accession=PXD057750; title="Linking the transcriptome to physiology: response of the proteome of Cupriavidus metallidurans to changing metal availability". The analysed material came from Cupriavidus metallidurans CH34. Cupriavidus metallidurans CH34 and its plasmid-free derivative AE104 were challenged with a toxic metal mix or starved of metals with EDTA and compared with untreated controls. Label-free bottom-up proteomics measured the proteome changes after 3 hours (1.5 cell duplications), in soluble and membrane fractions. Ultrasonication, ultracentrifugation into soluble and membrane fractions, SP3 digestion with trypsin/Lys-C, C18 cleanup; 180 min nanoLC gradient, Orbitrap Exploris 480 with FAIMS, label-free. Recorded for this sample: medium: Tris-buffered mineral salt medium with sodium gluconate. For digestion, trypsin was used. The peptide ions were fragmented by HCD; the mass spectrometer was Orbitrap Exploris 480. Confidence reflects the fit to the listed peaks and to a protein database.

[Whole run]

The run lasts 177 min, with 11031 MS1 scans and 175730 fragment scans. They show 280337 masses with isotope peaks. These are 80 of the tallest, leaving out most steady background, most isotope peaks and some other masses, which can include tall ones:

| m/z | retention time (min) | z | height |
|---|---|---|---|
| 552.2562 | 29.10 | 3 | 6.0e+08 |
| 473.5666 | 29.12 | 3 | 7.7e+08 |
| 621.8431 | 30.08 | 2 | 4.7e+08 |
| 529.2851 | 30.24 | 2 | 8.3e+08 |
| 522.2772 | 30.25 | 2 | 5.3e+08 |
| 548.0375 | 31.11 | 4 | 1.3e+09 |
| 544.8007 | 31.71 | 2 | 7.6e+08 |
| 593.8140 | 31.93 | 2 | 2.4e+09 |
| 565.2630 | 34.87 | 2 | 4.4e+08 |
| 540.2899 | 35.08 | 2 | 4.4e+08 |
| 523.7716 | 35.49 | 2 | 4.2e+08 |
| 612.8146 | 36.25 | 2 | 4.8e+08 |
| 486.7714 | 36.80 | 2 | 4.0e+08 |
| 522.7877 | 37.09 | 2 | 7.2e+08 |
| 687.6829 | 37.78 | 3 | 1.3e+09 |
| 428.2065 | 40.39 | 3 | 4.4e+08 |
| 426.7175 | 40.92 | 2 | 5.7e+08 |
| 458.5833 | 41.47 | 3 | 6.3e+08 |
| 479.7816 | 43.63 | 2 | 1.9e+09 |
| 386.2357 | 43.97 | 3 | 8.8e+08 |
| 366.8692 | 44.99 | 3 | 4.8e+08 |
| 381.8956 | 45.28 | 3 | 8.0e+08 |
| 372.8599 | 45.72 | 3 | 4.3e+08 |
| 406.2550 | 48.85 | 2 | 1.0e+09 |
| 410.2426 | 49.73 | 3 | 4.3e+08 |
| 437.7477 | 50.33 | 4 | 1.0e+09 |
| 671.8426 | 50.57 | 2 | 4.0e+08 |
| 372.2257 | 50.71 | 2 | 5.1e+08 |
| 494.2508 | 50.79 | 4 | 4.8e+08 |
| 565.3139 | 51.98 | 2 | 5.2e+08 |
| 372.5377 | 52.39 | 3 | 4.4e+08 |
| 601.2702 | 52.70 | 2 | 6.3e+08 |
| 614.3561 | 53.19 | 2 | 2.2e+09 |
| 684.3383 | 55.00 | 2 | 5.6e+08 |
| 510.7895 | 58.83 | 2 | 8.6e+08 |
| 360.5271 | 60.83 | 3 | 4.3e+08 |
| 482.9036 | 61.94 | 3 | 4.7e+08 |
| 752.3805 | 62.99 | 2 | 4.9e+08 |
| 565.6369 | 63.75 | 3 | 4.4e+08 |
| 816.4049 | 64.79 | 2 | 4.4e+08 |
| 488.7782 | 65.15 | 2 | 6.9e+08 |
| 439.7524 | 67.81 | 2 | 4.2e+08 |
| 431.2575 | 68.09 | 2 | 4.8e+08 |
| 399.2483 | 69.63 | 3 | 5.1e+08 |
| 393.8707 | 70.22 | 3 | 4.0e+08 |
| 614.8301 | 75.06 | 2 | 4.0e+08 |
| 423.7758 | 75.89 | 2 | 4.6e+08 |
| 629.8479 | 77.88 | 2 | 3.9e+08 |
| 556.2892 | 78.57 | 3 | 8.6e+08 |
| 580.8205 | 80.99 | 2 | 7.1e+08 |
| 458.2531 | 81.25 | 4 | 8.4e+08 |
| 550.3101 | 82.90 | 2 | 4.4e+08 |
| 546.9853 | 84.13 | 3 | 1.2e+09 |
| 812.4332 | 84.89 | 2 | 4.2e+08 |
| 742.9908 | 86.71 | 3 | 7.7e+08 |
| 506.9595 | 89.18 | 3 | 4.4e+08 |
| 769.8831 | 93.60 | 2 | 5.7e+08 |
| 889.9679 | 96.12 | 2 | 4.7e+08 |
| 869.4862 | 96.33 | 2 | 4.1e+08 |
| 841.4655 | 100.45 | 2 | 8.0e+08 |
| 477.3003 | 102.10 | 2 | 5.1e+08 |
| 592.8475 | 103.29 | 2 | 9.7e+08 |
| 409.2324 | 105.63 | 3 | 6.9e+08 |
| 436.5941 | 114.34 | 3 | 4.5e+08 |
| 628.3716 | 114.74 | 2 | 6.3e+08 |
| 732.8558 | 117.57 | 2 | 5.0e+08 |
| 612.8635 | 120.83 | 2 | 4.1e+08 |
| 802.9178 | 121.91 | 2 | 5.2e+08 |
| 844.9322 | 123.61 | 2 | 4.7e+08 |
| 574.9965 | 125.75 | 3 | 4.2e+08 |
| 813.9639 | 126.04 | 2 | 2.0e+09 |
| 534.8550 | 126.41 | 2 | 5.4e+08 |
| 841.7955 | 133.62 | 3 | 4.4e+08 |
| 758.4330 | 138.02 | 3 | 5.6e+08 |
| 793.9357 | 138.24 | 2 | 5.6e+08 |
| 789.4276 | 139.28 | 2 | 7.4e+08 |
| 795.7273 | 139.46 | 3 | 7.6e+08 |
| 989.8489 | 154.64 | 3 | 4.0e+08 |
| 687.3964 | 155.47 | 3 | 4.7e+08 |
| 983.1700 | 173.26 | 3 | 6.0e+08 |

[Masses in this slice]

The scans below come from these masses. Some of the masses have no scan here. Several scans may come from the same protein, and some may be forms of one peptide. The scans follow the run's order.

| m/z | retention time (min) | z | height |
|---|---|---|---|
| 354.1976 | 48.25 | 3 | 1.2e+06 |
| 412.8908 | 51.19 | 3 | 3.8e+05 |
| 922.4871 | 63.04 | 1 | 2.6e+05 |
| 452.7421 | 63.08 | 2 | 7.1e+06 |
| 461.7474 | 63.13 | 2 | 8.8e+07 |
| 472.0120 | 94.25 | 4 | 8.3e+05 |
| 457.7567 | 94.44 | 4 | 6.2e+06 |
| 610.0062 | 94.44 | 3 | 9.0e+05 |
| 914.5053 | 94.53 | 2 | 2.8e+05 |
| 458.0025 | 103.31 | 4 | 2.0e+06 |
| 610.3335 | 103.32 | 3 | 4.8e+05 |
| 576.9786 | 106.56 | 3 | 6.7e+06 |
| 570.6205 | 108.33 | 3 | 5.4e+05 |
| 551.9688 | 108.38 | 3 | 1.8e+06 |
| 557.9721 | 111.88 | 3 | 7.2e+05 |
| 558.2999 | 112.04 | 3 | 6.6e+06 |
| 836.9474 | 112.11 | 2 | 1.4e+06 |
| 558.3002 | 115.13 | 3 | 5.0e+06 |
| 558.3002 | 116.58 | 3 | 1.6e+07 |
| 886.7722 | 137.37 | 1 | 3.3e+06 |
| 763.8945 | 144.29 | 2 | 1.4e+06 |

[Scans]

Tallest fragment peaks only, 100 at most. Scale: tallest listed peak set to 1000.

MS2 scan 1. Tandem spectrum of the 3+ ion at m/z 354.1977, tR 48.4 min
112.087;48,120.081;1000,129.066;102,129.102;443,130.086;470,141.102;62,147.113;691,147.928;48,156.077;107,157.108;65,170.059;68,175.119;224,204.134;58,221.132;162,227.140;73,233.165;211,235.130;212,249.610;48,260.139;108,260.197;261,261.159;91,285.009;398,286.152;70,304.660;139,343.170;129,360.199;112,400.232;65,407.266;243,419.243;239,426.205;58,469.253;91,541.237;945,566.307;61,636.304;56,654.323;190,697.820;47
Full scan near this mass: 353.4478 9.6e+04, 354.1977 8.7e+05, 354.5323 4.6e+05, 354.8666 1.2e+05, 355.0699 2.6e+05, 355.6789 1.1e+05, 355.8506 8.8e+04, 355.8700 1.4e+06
What each peak is: 147.11 (y1 +K), 260.20 (y2 +L), 407.27 (y3 +F), 204.13 (y3++), 286.15 (b2 +RE), 343.17 (b3 +G), 426.21 (b4 +T(-18.01)), 541.24 (b5 +D), 654.32 (b6 +L), 129.10 (y1-H2O), 130.09 (y1-NH3), 636.30 (b6-H2O), 233.17 (internal-LF-CO), 261.16 (internal-LF), 112.09 (imm(R-NH3)), 120.08 (imm(F))
Leading candidate: REGT(-18.01)DLFLK 0.65 or REGTD(-18.01)LFLK 0.25
The doubt is over which residue is modified.
From: Small ribosomal subunit protein uS4 (rpsD, Q1LI62)

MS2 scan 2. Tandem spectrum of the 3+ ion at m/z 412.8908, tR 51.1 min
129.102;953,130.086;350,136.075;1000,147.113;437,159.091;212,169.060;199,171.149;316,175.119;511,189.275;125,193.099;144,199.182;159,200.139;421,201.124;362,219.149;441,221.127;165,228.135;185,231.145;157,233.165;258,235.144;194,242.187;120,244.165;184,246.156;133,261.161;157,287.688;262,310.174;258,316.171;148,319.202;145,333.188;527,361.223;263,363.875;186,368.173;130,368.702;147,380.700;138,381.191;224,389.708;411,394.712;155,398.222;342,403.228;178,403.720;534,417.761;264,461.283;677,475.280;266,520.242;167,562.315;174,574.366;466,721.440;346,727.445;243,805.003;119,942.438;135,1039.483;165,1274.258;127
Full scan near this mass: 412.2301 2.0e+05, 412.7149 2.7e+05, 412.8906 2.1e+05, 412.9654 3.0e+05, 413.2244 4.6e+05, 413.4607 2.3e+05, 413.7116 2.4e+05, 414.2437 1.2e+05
What each peak is: 175.12 (y1 +R), 246.16 (y2 +A), 333.19 (y3 +S), 461.28 (y4 +K), 231.15 (y4++), 574.37 (y5 +L), 287.69 (y5++), 721.44 (y6 +F), 361.22 (y6++), 417.76 (y7++ +L), 475.28 (y8++ +D), 169.06 (b2-H2O)
Leading candidate: EGTDLFLKSAR 0.99
From: Small ribosomal subunit protein uS4 (rpsD, Q1LI62)

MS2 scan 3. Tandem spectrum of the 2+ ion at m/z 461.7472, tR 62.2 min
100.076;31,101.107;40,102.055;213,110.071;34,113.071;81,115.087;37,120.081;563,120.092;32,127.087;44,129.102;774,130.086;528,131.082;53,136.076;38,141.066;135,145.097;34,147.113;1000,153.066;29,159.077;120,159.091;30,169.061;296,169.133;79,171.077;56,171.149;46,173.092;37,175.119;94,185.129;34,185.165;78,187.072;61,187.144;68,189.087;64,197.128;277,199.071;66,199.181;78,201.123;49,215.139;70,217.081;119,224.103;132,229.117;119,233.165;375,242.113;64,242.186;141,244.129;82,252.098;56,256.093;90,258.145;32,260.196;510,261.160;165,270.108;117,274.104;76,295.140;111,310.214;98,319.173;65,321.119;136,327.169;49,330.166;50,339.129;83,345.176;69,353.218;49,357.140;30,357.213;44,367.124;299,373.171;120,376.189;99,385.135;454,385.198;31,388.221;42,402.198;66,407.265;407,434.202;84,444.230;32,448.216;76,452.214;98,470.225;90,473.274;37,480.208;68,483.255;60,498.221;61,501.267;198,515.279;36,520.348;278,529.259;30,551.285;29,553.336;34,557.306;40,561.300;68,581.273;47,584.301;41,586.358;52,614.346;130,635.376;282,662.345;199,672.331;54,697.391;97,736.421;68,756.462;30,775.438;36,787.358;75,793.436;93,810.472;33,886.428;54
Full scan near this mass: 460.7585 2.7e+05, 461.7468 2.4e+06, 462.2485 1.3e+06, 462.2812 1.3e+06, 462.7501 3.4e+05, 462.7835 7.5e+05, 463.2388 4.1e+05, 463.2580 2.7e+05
Compared with scan 2, this peptide measures about 314.17 Da lighter. Shifted by that mass: that scan's y4 to 147.11 (y1 here), y5 to 260.20 (y2 here), y6 to 407.27 (y3 here).
What each peak is: 147.11 (y1 +K), 260.20 (y2 +L), 407.27 (y3 +F), 520.35 (y4 +L), 635.38 (y5 +D), 736.42 (y6 +T), 187.07 (b2 +EG), 129.10 (y1-H2O), 130.09 (y1-NH3), 242.19 (y2-H2O), 775.44 (y7-H2O), 388.22 (y7-H2O++), 169.06 (b2-H2O), 270.11 (b3-H2O), 385.14 (b4-H2O), 498.22 (b5-H2O), 102.06 (a1), 159.08 (a2), 189.09 (internal-TD-CO), 199.07 (internal-TD-H2O), 201.12 (internal-DL-CO), 217.08 (internal-TD), 229.12 (internal-DL), 233.17 (internal-LF-CO), 256.09 (internal-GTD-H2O), 261.16 (internal-LF), 274.10 (internal-GTD), 330.17 (internal-TDL), 376.19 (internal-DLF), 101.11 (imm(K)), 120.08 (imm(F))
Leading candidate: EGTDLFLK 0.99
From: Small ribosomal subunit protein uS4 (rpsD, Q1LI62)

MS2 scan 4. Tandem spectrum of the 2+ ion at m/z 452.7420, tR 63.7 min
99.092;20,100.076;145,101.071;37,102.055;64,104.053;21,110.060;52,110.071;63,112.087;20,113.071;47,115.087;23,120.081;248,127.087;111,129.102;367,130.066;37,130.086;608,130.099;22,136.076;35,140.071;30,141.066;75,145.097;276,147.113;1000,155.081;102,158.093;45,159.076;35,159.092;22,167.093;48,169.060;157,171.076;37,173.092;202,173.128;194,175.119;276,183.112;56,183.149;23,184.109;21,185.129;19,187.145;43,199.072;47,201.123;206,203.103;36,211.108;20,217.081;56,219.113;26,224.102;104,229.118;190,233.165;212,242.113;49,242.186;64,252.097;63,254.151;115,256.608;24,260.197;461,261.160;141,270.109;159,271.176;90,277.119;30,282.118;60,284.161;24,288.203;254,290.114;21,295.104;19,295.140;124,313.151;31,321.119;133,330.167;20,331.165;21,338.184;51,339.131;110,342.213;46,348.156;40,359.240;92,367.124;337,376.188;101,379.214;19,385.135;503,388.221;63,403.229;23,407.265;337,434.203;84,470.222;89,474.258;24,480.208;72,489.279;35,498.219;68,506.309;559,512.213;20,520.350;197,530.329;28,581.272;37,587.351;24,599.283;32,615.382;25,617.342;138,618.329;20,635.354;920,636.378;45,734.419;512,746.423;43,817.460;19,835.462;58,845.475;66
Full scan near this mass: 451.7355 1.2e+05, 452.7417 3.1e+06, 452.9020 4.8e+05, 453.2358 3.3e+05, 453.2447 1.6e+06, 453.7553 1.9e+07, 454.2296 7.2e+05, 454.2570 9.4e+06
Relative to scan 3, this peptide measures about 18.01 Da lighter. Recurring here: that scan's y1, y2, y3 and y4. Moved by the same mass: that scan's b2 to 169.06.
What each peak is: 147.11 (y1 +K), 260.20 (y2 +L), 407.27 (y3 +F), 520.35 (y4 +L), 169.06 (b2 +(-18.01)-EG), 270.11 (b3 +T), 385.14 (b4 +D), 498.22 (b5 +L), 129.10 (y1-H2O), 130.09 (y1-NH3), 242.19 (y2-H2O), 388.22 (y7-H2O++), 252.10 (b3-H2O), 367.12 (b4-H2O), 480.21 (b5-H2O), 141.07 (a2), 242.11 (a3), 470.22 (a5), 330.17 (internal-TDL), 376.19 (internal-DLF), 102.06 (imm(E)), 120.08 (imm(F))
Leading candidate: (-18.01)-EGTDLFLK 0.75
From: Small ribosomal subunit protein uS4 (rpsD, Q1LI62), if the peptide is right

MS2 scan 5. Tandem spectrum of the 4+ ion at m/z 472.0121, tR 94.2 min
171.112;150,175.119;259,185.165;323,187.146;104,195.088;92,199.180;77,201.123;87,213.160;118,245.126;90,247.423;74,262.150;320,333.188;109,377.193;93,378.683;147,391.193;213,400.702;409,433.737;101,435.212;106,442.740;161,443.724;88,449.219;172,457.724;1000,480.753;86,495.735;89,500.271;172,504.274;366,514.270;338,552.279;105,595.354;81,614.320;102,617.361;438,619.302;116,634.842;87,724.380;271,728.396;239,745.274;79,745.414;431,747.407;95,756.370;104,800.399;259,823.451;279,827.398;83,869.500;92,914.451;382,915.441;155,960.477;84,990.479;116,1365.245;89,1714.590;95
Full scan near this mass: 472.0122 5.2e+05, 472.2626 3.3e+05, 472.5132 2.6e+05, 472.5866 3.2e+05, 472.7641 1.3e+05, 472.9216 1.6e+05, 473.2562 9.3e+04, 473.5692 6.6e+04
What each peak is: 175.12 (y1 +R), 262.15 (y2 +S), 391.19 (y3 +E), 504.27 (y4 +L), 617.36 (y5 +L), 745.41 (y6 +Q), 800.40 (b7), 400.70 (b7++), 914.45 (b8 +N), 457.72 (b8++), 514.27 (b9++ +L), 634.84 (b11++ +LQ), 245.13 (y2-NH3), 728.40 (y6-NH3)
Leading candidate: RK(+57.02)GNTGENLLQLLESR 0.55 or (+57.02)-RKGNTGENLLQLLESR 0.15
The doubt is over which residue is modified.
From: Small ribosomal subunit protein uS4 (rpsD, Q1LI62), if the peptide is right

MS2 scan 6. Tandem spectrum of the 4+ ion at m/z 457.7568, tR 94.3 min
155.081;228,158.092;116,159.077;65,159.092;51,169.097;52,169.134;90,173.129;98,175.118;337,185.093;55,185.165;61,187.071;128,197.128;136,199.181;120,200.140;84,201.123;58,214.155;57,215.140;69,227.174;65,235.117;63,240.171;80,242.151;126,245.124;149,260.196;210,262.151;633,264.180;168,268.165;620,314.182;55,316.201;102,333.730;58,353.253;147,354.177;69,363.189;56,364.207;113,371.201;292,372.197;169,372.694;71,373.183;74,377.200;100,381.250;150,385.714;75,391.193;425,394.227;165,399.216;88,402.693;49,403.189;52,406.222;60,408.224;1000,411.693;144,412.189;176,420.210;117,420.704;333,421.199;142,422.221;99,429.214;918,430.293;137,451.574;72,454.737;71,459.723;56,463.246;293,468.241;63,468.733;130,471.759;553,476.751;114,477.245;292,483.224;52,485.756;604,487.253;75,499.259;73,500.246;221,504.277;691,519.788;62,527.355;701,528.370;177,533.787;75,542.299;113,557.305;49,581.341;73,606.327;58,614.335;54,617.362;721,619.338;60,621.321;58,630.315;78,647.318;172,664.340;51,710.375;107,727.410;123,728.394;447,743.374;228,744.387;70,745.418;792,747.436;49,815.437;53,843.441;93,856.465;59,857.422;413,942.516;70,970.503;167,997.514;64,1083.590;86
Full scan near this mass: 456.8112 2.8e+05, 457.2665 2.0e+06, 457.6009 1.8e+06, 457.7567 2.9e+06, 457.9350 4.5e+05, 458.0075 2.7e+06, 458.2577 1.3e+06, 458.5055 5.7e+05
What each peak is: 175.12 (y1 +R), 262.15 (y2 +S), 391.19 (y3 +E), 504.28 (y4 +L), 617.36 (y5 +L), 745.42 (y6 +Q), 614.34 (b6), 743.37 (b7 +E), 372.20 (b7++), 857.42 (b8 +N), 429.21 (b8++), 970.50 (b9 +L), 485.76 (b9++), 1083.59 (b10 +L), 542.30 (b10++), 606.33 (b11++ +Q), 158.09 (y1-NH3), 245.12 (y2-NH3), 373.18 (y3-H2O), 487.25 (y4-NH3), 727.41 (y6-H2O), 728.39 (y6-NH3), 364.21 (y6-H2O++), 363.19 (b7-H2O++), 420.21 (b8-H2O++), 420.70 (b8-NH3++), 476.75 (b9-H2O++), 477.25 (b9-NH3++), 533.79 (b10-NH3++), 942.52 (a9), 159.08 (internal-TG), 187.07 (internal-GE), 199.18 (internal-LL-CO), 214.16 (internal-LQ-CO), 227.17 (internal-LL), 242.15 (internal-LQ)
Leading candidate: RKGNTGENLLQLLESR 0.99
From: Small ribosomal subunit protein uS4 (rpsD, Q1LI62)

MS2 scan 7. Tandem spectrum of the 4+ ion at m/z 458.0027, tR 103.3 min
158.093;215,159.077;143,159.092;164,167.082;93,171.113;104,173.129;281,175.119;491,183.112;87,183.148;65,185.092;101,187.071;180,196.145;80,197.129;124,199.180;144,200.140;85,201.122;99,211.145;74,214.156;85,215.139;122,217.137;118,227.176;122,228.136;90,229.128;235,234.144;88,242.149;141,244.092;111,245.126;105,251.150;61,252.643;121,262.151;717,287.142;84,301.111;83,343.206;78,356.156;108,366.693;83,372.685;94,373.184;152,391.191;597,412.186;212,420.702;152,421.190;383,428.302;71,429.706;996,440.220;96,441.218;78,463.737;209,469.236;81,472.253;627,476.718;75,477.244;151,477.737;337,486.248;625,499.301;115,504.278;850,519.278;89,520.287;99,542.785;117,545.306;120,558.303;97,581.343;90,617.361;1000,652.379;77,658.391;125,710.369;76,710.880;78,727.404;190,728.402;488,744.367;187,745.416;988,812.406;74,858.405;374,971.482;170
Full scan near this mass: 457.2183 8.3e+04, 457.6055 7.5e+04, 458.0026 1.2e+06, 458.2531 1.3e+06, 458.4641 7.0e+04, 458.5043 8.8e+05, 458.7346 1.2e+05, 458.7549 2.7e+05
Relative to scan 6, this peptide measures about 0.98 Da heavier. The peaks in common include scan 6's y1, y2, y3, y4, y5 and y6. Moved by the same mass, divided by the ion's charge: that scan's b7 to 744.37, b7++ to 372.69, b8 to 858.41, b8++ to 429.71, b9 to 971.48.
What each peak is: 175.12 (y1 +R), 262.15 (y2 +S), 391.19 (y3 +E), 504.28 (y4 +L), 252.64 (y4++), 617.36 (y5 +L), 745.42 (y6 +Q), 229.13 (b4++), 558.30 (b5 +T), 744.37 (b7 +GE), 372.69 (b7++), 858.41 (b8 +N), 429.71 (b8++), 971.48 (b9 +L), 486.25 (b9++), 542.79 (b10++ +L), 158.09 (y1-NH3), 245.13 (y2-NH3), 373.18 (y3-H2O), 727.40 (y6-H2O), 728.40 (y6-NH3), 440.22 (b4-NH3), 420.70 (b8-H2O++), 421.19 (b8-NH3++), 477.24 (b9-H2O++), 477.74 (b9-NH3++), 159.08 (internal-TG), 187.07 (internal-GE), 199.18 (internal-LL-CO), 200.14 (internal-NL-CO), 214.16 (internal-LQ-CO), 227.18 (internal-LL), 228.14 (internal-NL), 242.15 (internal-LQ), 244.09 (internal-EN)
Leading candidate: RKGN(+0.98)TGENLLQLLESR 0.90
From: Small ribosomal subunit protein uS4 (rpsD, Q1LI62)

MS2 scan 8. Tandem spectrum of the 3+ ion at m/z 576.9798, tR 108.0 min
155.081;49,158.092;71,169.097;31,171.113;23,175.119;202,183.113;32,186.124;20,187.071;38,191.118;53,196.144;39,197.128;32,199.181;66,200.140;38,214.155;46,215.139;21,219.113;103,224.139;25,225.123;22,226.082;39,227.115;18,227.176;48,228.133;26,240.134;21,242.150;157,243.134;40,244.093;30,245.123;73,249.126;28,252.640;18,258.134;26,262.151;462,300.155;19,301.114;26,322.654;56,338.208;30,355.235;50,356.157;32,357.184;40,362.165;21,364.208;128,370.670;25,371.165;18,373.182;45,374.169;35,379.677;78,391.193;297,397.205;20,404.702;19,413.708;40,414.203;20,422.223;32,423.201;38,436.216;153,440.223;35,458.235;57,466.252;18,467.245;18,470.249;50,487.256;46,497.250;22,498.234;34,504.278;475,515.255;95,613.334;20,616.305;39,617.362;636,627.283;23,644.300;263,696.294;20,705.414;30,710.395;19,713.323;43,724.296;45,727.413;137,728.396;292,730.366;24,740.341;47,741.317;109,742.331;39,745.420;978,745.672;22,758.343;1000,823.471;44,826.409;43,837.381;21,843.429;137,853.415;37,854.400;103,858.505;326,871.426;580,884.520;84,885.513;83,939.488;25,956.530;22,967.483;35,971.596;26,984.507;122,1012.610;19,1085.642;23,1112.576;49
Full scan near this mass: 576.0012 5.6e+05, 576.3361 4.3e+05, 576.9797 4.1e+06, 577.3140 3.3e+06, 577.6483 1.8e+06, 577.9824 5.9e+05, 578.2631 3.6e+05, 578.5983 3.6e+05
What each peak is: 175.12 (y1 +R), 262.15 (y2 +S), 391.19 (y3 +E), 504.28 (y4 +L), 252.64 (y4++), 617.36 (y5 +L), 745.42 (y6 +Q), 858.51 (y7 +L), 971.60 (y8 +L), 1085.64 (y9 +N), 357.18 (b3 +K(+57.02)GN), 458.24 (b4 +T), 515.26 (b5 +G), 258.13 (b5++), 644.30 (b6 +E), 322.65 (b6++), 758.34 (b7 +N), 379.68 (b7++), 871.43 (b8 +L), 436.22 (b8++), 984.51 (b9 +L), 1112.58 (b10 +Q), 613.33 (b11++ +L), 158.09 (y1-NH3), 245.12 (y2-NH3), 373.18 (y3-H2O), 374.17 (y3-NH3), 487.26 (y4-NH3), 727.41 (y6-H2O), 728.40 (y6-NH3), 364.21 (y6-H2O++), 440.22 (b4-H2O), 497.25 (b5-H2O), 498.23 (b5-NH3), 249.13 (b5-H2O++), 740.34 (b7-H2O), 741.32 (b7-NH3), 370.67 (b7-H2O++), 371.17 (b7-NH3++), 853.42 (b8-H2O), 854.40 (b8-NH3), 967.48 (b9-NH3), 616.31 (a6), 843.43 (a8), 187.07 (internal-GE), 199.18 (internal-LL-CO), 200.14 (internal-NL-CO), 214.16 (internal-LQ-CO), 215.14 (internal-LE-CO), 225.12 (internal-LE-H2O), 226.08 (internal-EN-H2O), 227.18 (internal-LL), 228.13 (internal-NL), 242.15 (internal-LQ), 243.13 (internal-LE), 244.09 (internal-EN), 301.11 (internal-GEN), 355.24 (internal-LLQ)
Leading candidate: K(+57.02)GNTGENLLQLLESR 0.40 or (+57.02)-KGNTGENLLQLLESR 0.30
The doubt is over which residue is modified.
From: Small ribosomal subunit protein uS4 (rpsD, Q1LI62), if the peptide is right

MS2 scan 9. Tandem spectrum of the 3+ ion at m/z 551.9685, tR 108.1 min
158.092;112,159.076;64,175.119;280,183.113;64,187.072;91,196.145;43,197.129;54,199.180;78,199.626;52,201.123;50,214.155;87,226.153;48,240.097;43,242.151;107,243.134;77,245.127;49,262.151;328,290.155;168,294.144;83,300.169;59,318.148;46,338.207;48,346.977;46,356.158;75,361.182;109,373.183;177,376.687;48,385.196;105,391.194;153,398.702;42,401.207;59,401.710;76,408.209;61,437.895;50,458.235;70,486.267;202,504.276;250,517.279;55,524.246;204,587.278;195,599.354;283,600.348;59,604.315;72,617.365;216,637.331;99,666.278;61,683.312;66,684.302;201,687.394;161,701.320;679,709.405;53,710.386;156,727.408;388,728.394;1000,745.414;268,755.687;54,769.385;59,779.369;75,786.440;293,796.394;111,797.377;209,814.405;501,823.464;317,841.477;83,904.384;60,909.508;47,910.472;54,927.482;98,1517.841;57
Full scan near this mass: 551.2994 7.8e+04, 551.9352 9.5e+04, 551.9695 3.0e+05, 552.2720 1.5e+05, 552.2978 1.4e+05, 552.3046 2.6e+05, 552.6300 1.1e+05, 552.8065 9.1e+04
What each peak is: no ion series assigned
Leading candidate: unidentified

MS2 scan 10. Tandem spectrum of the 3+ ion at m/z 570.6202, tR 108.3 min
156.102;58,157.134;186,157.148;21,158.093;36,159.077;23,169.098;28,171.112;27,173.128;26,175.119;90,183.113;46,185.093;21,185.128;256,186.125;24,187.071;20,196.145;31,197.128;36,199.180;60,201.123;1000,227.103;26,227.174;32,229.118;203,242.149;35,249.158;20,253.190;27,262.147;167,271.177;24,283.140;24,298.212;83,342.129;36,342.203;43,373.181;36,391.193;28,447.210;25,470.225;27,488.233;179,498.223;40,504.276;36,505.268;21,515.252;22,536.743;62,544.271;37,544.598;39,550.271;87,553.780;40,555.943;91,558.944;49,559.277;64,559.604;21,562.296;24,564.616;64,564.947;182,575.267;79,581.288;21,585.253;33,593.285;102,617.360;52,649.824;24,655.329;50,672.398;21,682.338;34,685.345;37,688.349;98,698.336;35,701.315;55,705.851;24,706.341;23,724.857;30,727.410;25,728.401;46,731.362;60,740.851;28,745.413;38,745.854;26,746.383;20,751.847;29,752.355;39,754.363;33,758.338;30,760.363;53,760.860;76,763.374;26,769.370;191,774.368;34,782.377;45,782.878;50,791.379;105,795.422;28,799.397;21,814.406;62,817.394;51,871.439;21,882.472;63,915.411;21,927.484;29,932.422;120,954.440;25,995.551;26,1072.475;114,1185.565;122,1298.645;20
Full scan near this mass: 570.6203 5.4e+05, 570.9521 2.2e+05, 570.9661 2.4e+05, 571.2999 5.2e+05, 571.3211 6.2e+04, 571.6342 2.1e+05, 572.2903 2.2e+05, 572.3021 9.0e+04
What each peak is: no ion series assigned
Leading candidate: no reliable match

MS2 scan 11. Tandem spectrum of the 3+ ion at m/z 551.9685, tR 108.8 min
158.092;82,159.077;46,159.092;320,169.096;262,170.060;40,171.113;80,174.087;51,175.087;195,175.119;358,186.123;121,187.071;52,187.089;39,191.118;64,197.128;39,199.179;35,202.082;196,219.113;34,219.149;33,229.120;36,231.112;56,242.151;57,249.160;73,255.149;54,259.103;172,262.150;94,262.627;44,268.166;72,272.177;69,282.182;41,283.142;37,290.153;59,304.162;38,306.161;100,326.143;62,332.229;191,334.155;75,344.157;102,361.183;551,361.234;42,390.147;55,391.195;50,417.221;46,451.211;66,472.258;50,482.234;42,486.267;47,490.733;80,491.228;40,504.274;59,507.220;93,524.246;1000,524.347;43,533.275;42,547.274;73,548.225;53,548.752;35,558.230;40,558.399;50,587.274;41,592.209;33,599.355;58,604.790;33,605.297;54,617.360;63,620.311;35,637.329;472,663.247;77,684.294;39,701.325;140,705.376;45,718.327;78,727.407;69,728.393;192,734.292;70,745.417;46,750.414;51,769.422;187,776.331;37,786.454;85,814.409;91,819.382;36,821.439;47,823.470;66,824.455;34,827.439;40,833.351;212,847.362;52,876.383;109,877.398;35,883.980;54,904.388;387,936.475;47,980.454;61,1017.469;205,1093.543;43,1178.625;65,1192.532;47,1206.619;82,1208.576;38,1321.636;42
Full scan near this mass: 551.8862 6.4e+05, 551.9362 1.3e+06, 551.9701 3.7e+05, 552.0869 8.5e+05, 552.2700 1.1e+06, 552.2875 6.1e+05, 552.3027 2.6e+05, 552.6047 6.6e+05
What each peak is: no ion series assigned
Leading candidate: none found

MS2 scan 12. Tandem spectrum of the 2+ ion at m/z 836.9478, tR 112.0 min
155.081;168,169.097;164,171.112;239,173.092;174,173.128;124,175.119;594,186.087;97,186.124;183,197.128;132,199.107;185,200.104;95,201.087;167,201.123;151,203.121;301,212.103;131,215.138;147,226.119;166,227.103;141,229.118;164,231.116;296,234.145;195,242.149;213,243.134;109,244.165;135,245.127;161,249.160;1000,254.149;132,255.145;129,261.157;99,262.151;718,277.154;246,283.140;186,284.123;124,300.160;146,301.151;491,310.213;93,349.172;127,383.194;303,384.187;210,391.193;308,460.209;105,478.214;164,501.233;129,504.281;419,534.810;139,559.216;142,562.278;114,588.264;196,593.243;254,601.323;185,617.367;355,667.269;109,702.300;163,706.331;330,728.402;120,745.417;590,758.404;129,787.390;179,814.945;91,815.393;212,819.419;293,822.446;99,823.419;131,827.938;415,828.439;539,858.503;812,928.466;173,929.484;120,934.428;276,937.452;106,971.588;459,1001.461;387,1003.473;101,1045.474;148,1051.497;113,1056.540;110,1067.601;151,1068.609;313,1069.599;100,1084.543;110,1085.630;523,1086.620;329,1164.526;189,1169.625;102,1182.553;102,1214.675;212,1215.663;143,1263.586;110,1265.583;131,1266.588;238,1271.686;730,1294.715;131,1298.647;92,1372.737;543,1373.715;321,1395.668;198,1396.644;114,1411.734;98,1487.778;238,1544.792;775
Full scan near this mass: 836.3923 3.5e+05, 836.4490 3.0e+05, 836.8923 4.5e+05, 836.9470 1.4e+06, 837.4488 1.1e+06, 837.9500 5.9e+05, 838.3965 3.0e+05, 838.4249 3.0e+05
Relative to scan 7, this peptide measures about 156.10 Da lighter. Recurring here: scan 7's y1, y2, y3, y4, y5 and y6. Moved by the same mass: that scan's b7 to 588.26 (b6 here), b8 to 702.30 (b7 here), b9 to 815.39 (b8 here).
What each peak is: 175.12 (y1 +R), 262.15 (y2 +S), 391.19 (y3 +E), 504.28 (y4 +L), 617.37 (y5 +L), 745.42 (y6 +Q), 858.50 (y7 +L), 971.59 (y8 +L), 1085.63 (y9 +N), 1214.68 (y10 +E), 1271.69 (y11 +G), 1372.74 (y12 +T), 1487.78 (y13 +N(+0.98)), 1544.79 (y14 +G), 186.12 (b2 +KG), 301.15 (b3 +N(+0.98)), 588.26 (b6 +TGE), 702.30 (b7 +N), 815.39 (b8 +L), 928.47 (b9 +L), 1056.54 (b10 +Q), 1169.63 (b11 +L), 1411.73 (b13 +LE), 245.13 (y2-NH3), 728.40 (y6-NH3), 1067.60 (y9-H2O), 1068.61 (y9-NH3), 534.81 (y9-NH3++), 169.10 (b2-NH3), 283.14 (b3-H2O), 284.12 (b3-NH3), 384.19 (b4-H2O), 787.39 (a8), 827.94 (parent-H2O++), 828.44 (parent-NH3++), 215.14 (internal-LE-CO), 242.15 (internal-LQ), 243.13 (internal-LE)
Leading candidate: KGN(+0.98)TGENLLQLLESR 0.99
From: Small ribosomal subunit protein uS4 (rpsD, Q1LI62)

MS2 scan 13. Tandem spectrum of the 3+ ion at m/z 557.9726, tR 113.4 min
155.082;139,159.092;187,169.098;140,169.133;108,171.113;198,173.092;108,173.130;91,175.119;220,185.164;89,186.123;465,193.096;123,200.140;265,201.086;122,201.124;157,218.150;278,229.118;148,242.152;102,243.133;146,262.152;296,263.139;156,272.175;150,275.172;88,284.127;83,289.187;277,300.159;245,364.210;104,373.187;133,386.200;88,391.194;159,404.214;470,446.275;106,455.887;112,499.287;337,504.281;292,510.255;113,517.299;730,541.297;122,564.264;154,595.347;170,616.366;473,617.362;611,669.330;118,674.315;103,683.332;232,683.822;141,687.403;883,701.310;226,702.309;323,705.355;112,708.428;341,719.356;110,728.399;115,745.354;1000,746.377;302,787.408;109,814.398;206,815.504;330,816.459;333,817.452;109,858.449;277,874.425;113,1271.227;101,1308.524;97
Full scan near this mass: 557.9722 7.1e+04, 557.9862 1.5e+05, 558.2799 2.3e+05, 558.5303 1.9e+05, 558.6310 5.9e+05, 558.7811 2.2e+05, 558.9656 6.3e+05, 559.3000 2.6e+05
Relative to scan 12, this peptide measures about 0.99 Da lighter. Shared peaks include scan 12's b2, y1, y2, y3, y4 and y5. Moved by the same mass: that scan's b7 to 701.31, b8 to 814.40.
What each peak is: 175.12 (y1 +R), 262.15 (y2 +S), 391.19 (y3 +E), 504.28 (y4 +L), 617.36 (y5 +L), 186.12 (b2 +KG), 701.31 (b7), 814.40 (b8 +L), 373.19 (y3-H2O), 728.40 (y6-NH3), 364.21 (y6-H2O++), 169.10 (b2-NH3), 272.18 (a3)
Leading candidate: KGNTGENLLQLLESR 0.99
From: Small ribosomal subunit protein uS4 (rpsD, Q1LI62)

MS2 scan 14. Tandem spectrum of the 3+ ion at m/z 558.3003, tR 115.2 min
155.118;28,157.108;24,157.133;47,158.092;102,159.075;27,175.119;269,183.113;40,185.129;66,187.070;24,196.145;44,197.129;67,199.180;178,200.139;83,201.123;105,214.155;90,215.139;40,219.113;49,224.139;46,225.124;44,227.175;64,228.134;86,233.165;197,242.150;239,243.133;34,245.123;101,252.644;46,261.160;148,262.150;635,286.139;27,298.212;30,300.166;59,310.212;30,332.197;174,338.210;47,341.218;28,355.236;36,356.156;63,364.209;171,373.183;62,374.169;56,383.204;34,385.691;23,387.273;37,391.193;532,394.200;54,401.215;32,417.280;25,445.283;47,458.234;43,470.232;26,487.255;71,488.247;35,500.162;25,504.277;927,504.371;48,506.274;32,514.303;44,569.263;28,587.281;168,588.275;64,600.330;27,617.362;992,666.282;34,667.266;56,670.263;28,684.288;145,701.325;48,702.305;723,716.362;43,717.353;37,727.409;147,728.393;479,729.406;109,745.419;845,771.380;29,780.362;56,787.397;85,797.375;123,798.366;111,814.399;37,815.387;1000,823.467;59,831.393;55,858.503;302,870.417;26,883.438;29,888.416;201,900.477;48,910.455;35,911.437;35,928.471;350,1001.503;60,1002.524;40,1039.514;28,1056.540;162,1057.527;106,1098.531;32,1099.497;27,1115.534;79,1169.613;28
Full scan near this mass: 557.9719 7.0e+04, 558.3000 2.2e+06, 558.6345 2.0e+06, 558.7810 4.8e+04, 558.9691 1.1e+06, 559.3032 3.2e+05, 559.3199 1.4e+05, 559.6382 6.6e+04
Same neutral mass as scan 12, in a different charge state, but 3 min later. A modification may sit on another residue here, which would move the fragments between the two sites. Recurring here: that scan's b11, y1, y2, y3, y4, y5, y6 and y7.
What each peak is: 175.12 (y1 +R), 262.15 (y2 +S), 391.19 (y3 +E), 504.28 (y4 +L), 252.64 (y4++), 617.36 (y5 +L), 745.42 (y6 +Q), 858.50 (y7 +L), 300.17 (b3 +KGN), 401.22 (b4 +T), 458.23 (b5 +G), 587.28 (b6 +E), 702.31 (b7 +N(+0.98)), 815.39 (b8 +L), 928.47 (b9 +L), 1056.54 (b10 +Q), 1169.61 (b11 +L), 157.11 (y1-H2O), 158.09 (y1-NH3), 245.12 (y2-NH3), 373.18 (y3-H2O), 374.17 (y3-NH3), 487.26 (y4-NH3), 600.33 (y5-NH3), 727.41 (y6-H2O), 728.39 (y6-NH3), 364.21 (y6-H2O++), 383.20 (b4-H2O), 569.26 (b6-H2O), 684.29 (b7-H2O), 797.38 (b8-H2O), 798.37 (b8-NH3), 910.46 (b9-H2O), 911.44 (b9-NH3), 1039.51 (b10-NH3), 787.40 (a8), 900.48 (a9), 159.08 (internal-TG), 187.07 (internal-GE), 199.18 (internal-LL-CO), 214.16 (internal-LQ-CO), 215.14 (internal-LE-CO), 225.12 (internal-LE-H2O), 227.18 (internal-LL), 242.15 (internal-LQ), 243.13 (internal-LE), 355.24 (internal-LLQ)
Leading candidate: KGNTGEN(+0.98)LLQLLESR 0.99
From: Small ribosomal subunit protein uS4 (rpsD, Q1LI62)

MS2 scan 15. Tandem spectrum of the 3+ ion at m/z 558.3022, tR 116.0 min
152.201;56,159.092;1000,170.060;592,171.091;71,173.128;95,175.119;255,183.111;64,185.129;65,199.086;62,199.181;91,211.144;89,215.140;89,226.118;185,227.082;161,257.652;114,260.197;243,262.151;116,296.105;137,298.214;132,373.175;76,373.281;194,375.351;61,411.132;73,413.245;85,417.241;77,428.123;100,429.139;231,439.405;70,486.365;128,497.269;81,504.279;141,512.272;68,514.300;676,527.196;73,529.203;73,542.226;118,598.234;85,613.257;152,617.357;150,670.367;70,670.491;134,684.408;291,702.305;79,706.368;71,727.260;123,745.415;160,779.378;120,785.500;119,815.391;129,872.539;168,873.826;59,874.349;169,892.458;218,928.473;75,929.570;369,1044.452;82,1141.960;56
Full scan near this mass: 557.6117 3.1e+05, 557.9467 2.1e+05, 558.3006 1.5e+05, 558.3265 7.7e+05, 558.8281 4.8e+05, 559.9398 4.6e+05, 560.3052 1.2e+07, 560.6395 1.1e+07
What each peak is: 175.12 (y1 +R), 262.15 (y2 +S), 504.28 (y4 +LE), 617.36 (y5 +L), 745.42 (y6 +Q), 702.31 (b7), 815.39 (b8 +L), 928.47 (b9 +L), 706.37 (b13++)
Leading candidate: KGNTGEN(+0.98)LLQLLESR 0.40 or KGN(+0.98)TGENLLQLLESR 0.35
The doubt is over which residue is modified.
From: Small ribosomal subunit protein uS4 (rpsD, Q1LI62), if the peptide is right

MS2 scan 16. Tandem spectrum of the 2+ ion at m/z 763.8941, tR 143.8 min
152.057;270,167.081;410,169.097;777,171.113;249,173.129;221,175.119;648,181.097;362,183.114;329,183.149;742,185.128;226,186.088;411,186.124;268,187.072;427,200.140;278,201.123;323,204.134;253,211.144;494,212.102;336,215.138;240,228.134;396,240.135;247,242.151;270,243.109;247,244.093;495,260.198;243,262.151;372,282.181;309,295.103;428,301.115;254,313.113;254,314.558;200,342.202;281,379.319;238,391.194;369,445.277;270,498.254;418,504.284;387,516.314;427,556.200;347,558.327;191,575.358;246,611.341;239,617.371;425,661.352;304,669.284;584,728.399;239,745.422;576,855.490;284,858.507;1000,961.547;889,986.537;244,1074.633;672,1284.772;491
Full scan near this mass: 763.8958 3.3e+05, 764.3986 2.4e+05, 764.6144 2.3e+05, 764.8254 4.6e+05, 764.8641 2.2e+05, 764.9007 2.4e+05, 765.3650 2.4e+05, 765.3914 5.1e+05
Relative to scan 13, the neutral mass is about 145.12 Da lighter. The peaks in common include scan 13's y1, y2, y3 and y4. Moved by the same mass: that scan's b7 to 556.20 (b6 here), b8 to 669.28 (b7 here).
What each peak is: 175.12 (y1 +R), 262.15 (y2 +S), 391.19 (y3 +E), 504.28 (y4 +L), 745.42 (y6 +QL), 858.51 (y7 +L), 313.11 (b4), 556.20 (b6 +EN), 669.28 (b7 +L), 728.40 (y6-NH3), 295.10 (b4-H2O), 301.12 (internal-GEN)
Leading candidate: GN(-17.03)TGENLLQLLESR 0.65 or GNTGEN(-17.03)LLQLLESR 0.05
The doubt is over which residue is modified.
From: Small ribosomal subunit protein uS4 (rpsD, Q1LI62), if the peptide is right

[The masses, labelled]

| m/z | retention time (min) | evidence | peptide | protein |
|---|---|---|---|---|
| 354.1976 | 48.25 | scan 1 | REGT(-18.01)DLFLK (site uncertain) | rpsD |
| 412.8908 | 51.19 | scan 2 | EGTDLFLKSAR | rpsD |
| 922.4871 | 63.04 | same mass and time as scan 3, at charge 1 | EGTDLFLK | rpsD |
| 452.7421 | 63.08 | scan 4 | (-18.01)-EGTDLFLK (uncertain) | rpsD, if the peptide is right |
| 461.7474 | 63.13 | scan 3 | EGTDLFLK | rpsD |
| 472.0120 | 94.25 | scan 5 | RK(+57.02)GNTGENLLQLLESR (uncertain) | rpsD, if the peptide is right |
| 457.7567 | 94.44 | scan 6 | RKGNTGENLLQLLESR | rpsD |
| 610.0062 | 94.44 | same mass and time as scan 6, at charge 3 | RKGNTGENLLQLLESR | rpsD |
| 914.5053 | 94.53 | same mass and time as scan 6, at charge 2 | RKGNTGENLLQLLESR | rpsD |
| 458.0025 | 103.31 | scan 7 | RKGN(+0.98)TGENLLQLLESR | rpsD |
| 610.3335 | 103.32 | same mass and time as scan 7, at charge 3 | RKGN(+0.98)TGENLLQLLESR | rpsD |
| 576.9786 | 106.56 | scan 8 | K(+57.02)GNTGENLLQLLESR (only a guess) | rpsD, if the peptide is right |
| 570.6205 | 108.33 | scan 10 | unlabelled | - |
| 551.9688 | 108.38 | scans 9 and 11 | unlabelled | - |
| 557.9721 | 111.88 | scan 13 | KGNTGENLLQLLESR | rpsD |
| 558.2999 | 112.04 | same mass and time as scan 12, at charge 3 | KGN(+0.98)TGENLLQLLESR | rpsD |
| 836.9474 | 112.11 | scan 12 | KGN(+0.98)TGENLLQLLESR | rpsD |
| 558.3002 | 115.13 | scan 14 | KGNTGEN(+0.98)LLQLLESR | rpsD |
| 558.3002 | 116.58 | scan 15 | KGNTGEN(+0.98)LLQLLESR (only a guess) | rpsD, if the peptide is right |
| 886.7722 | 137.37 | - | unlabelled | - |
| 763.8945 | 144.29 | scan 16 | GN(-17.03)TGENLLQLLESR (uncertain) | rpsD, if the peptide is right |

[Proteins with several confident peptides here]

- Scans 1, 2, 3, 6, 7, 12, 13 and 14: 5 peptides of Small ribosomal subunit protein uS4 (rpsD, Q1LI62). These scans cover residues 14-25 and 83-98 of its 207 residues. Scans 4, 5, 8, 15 and 16 may belong here too.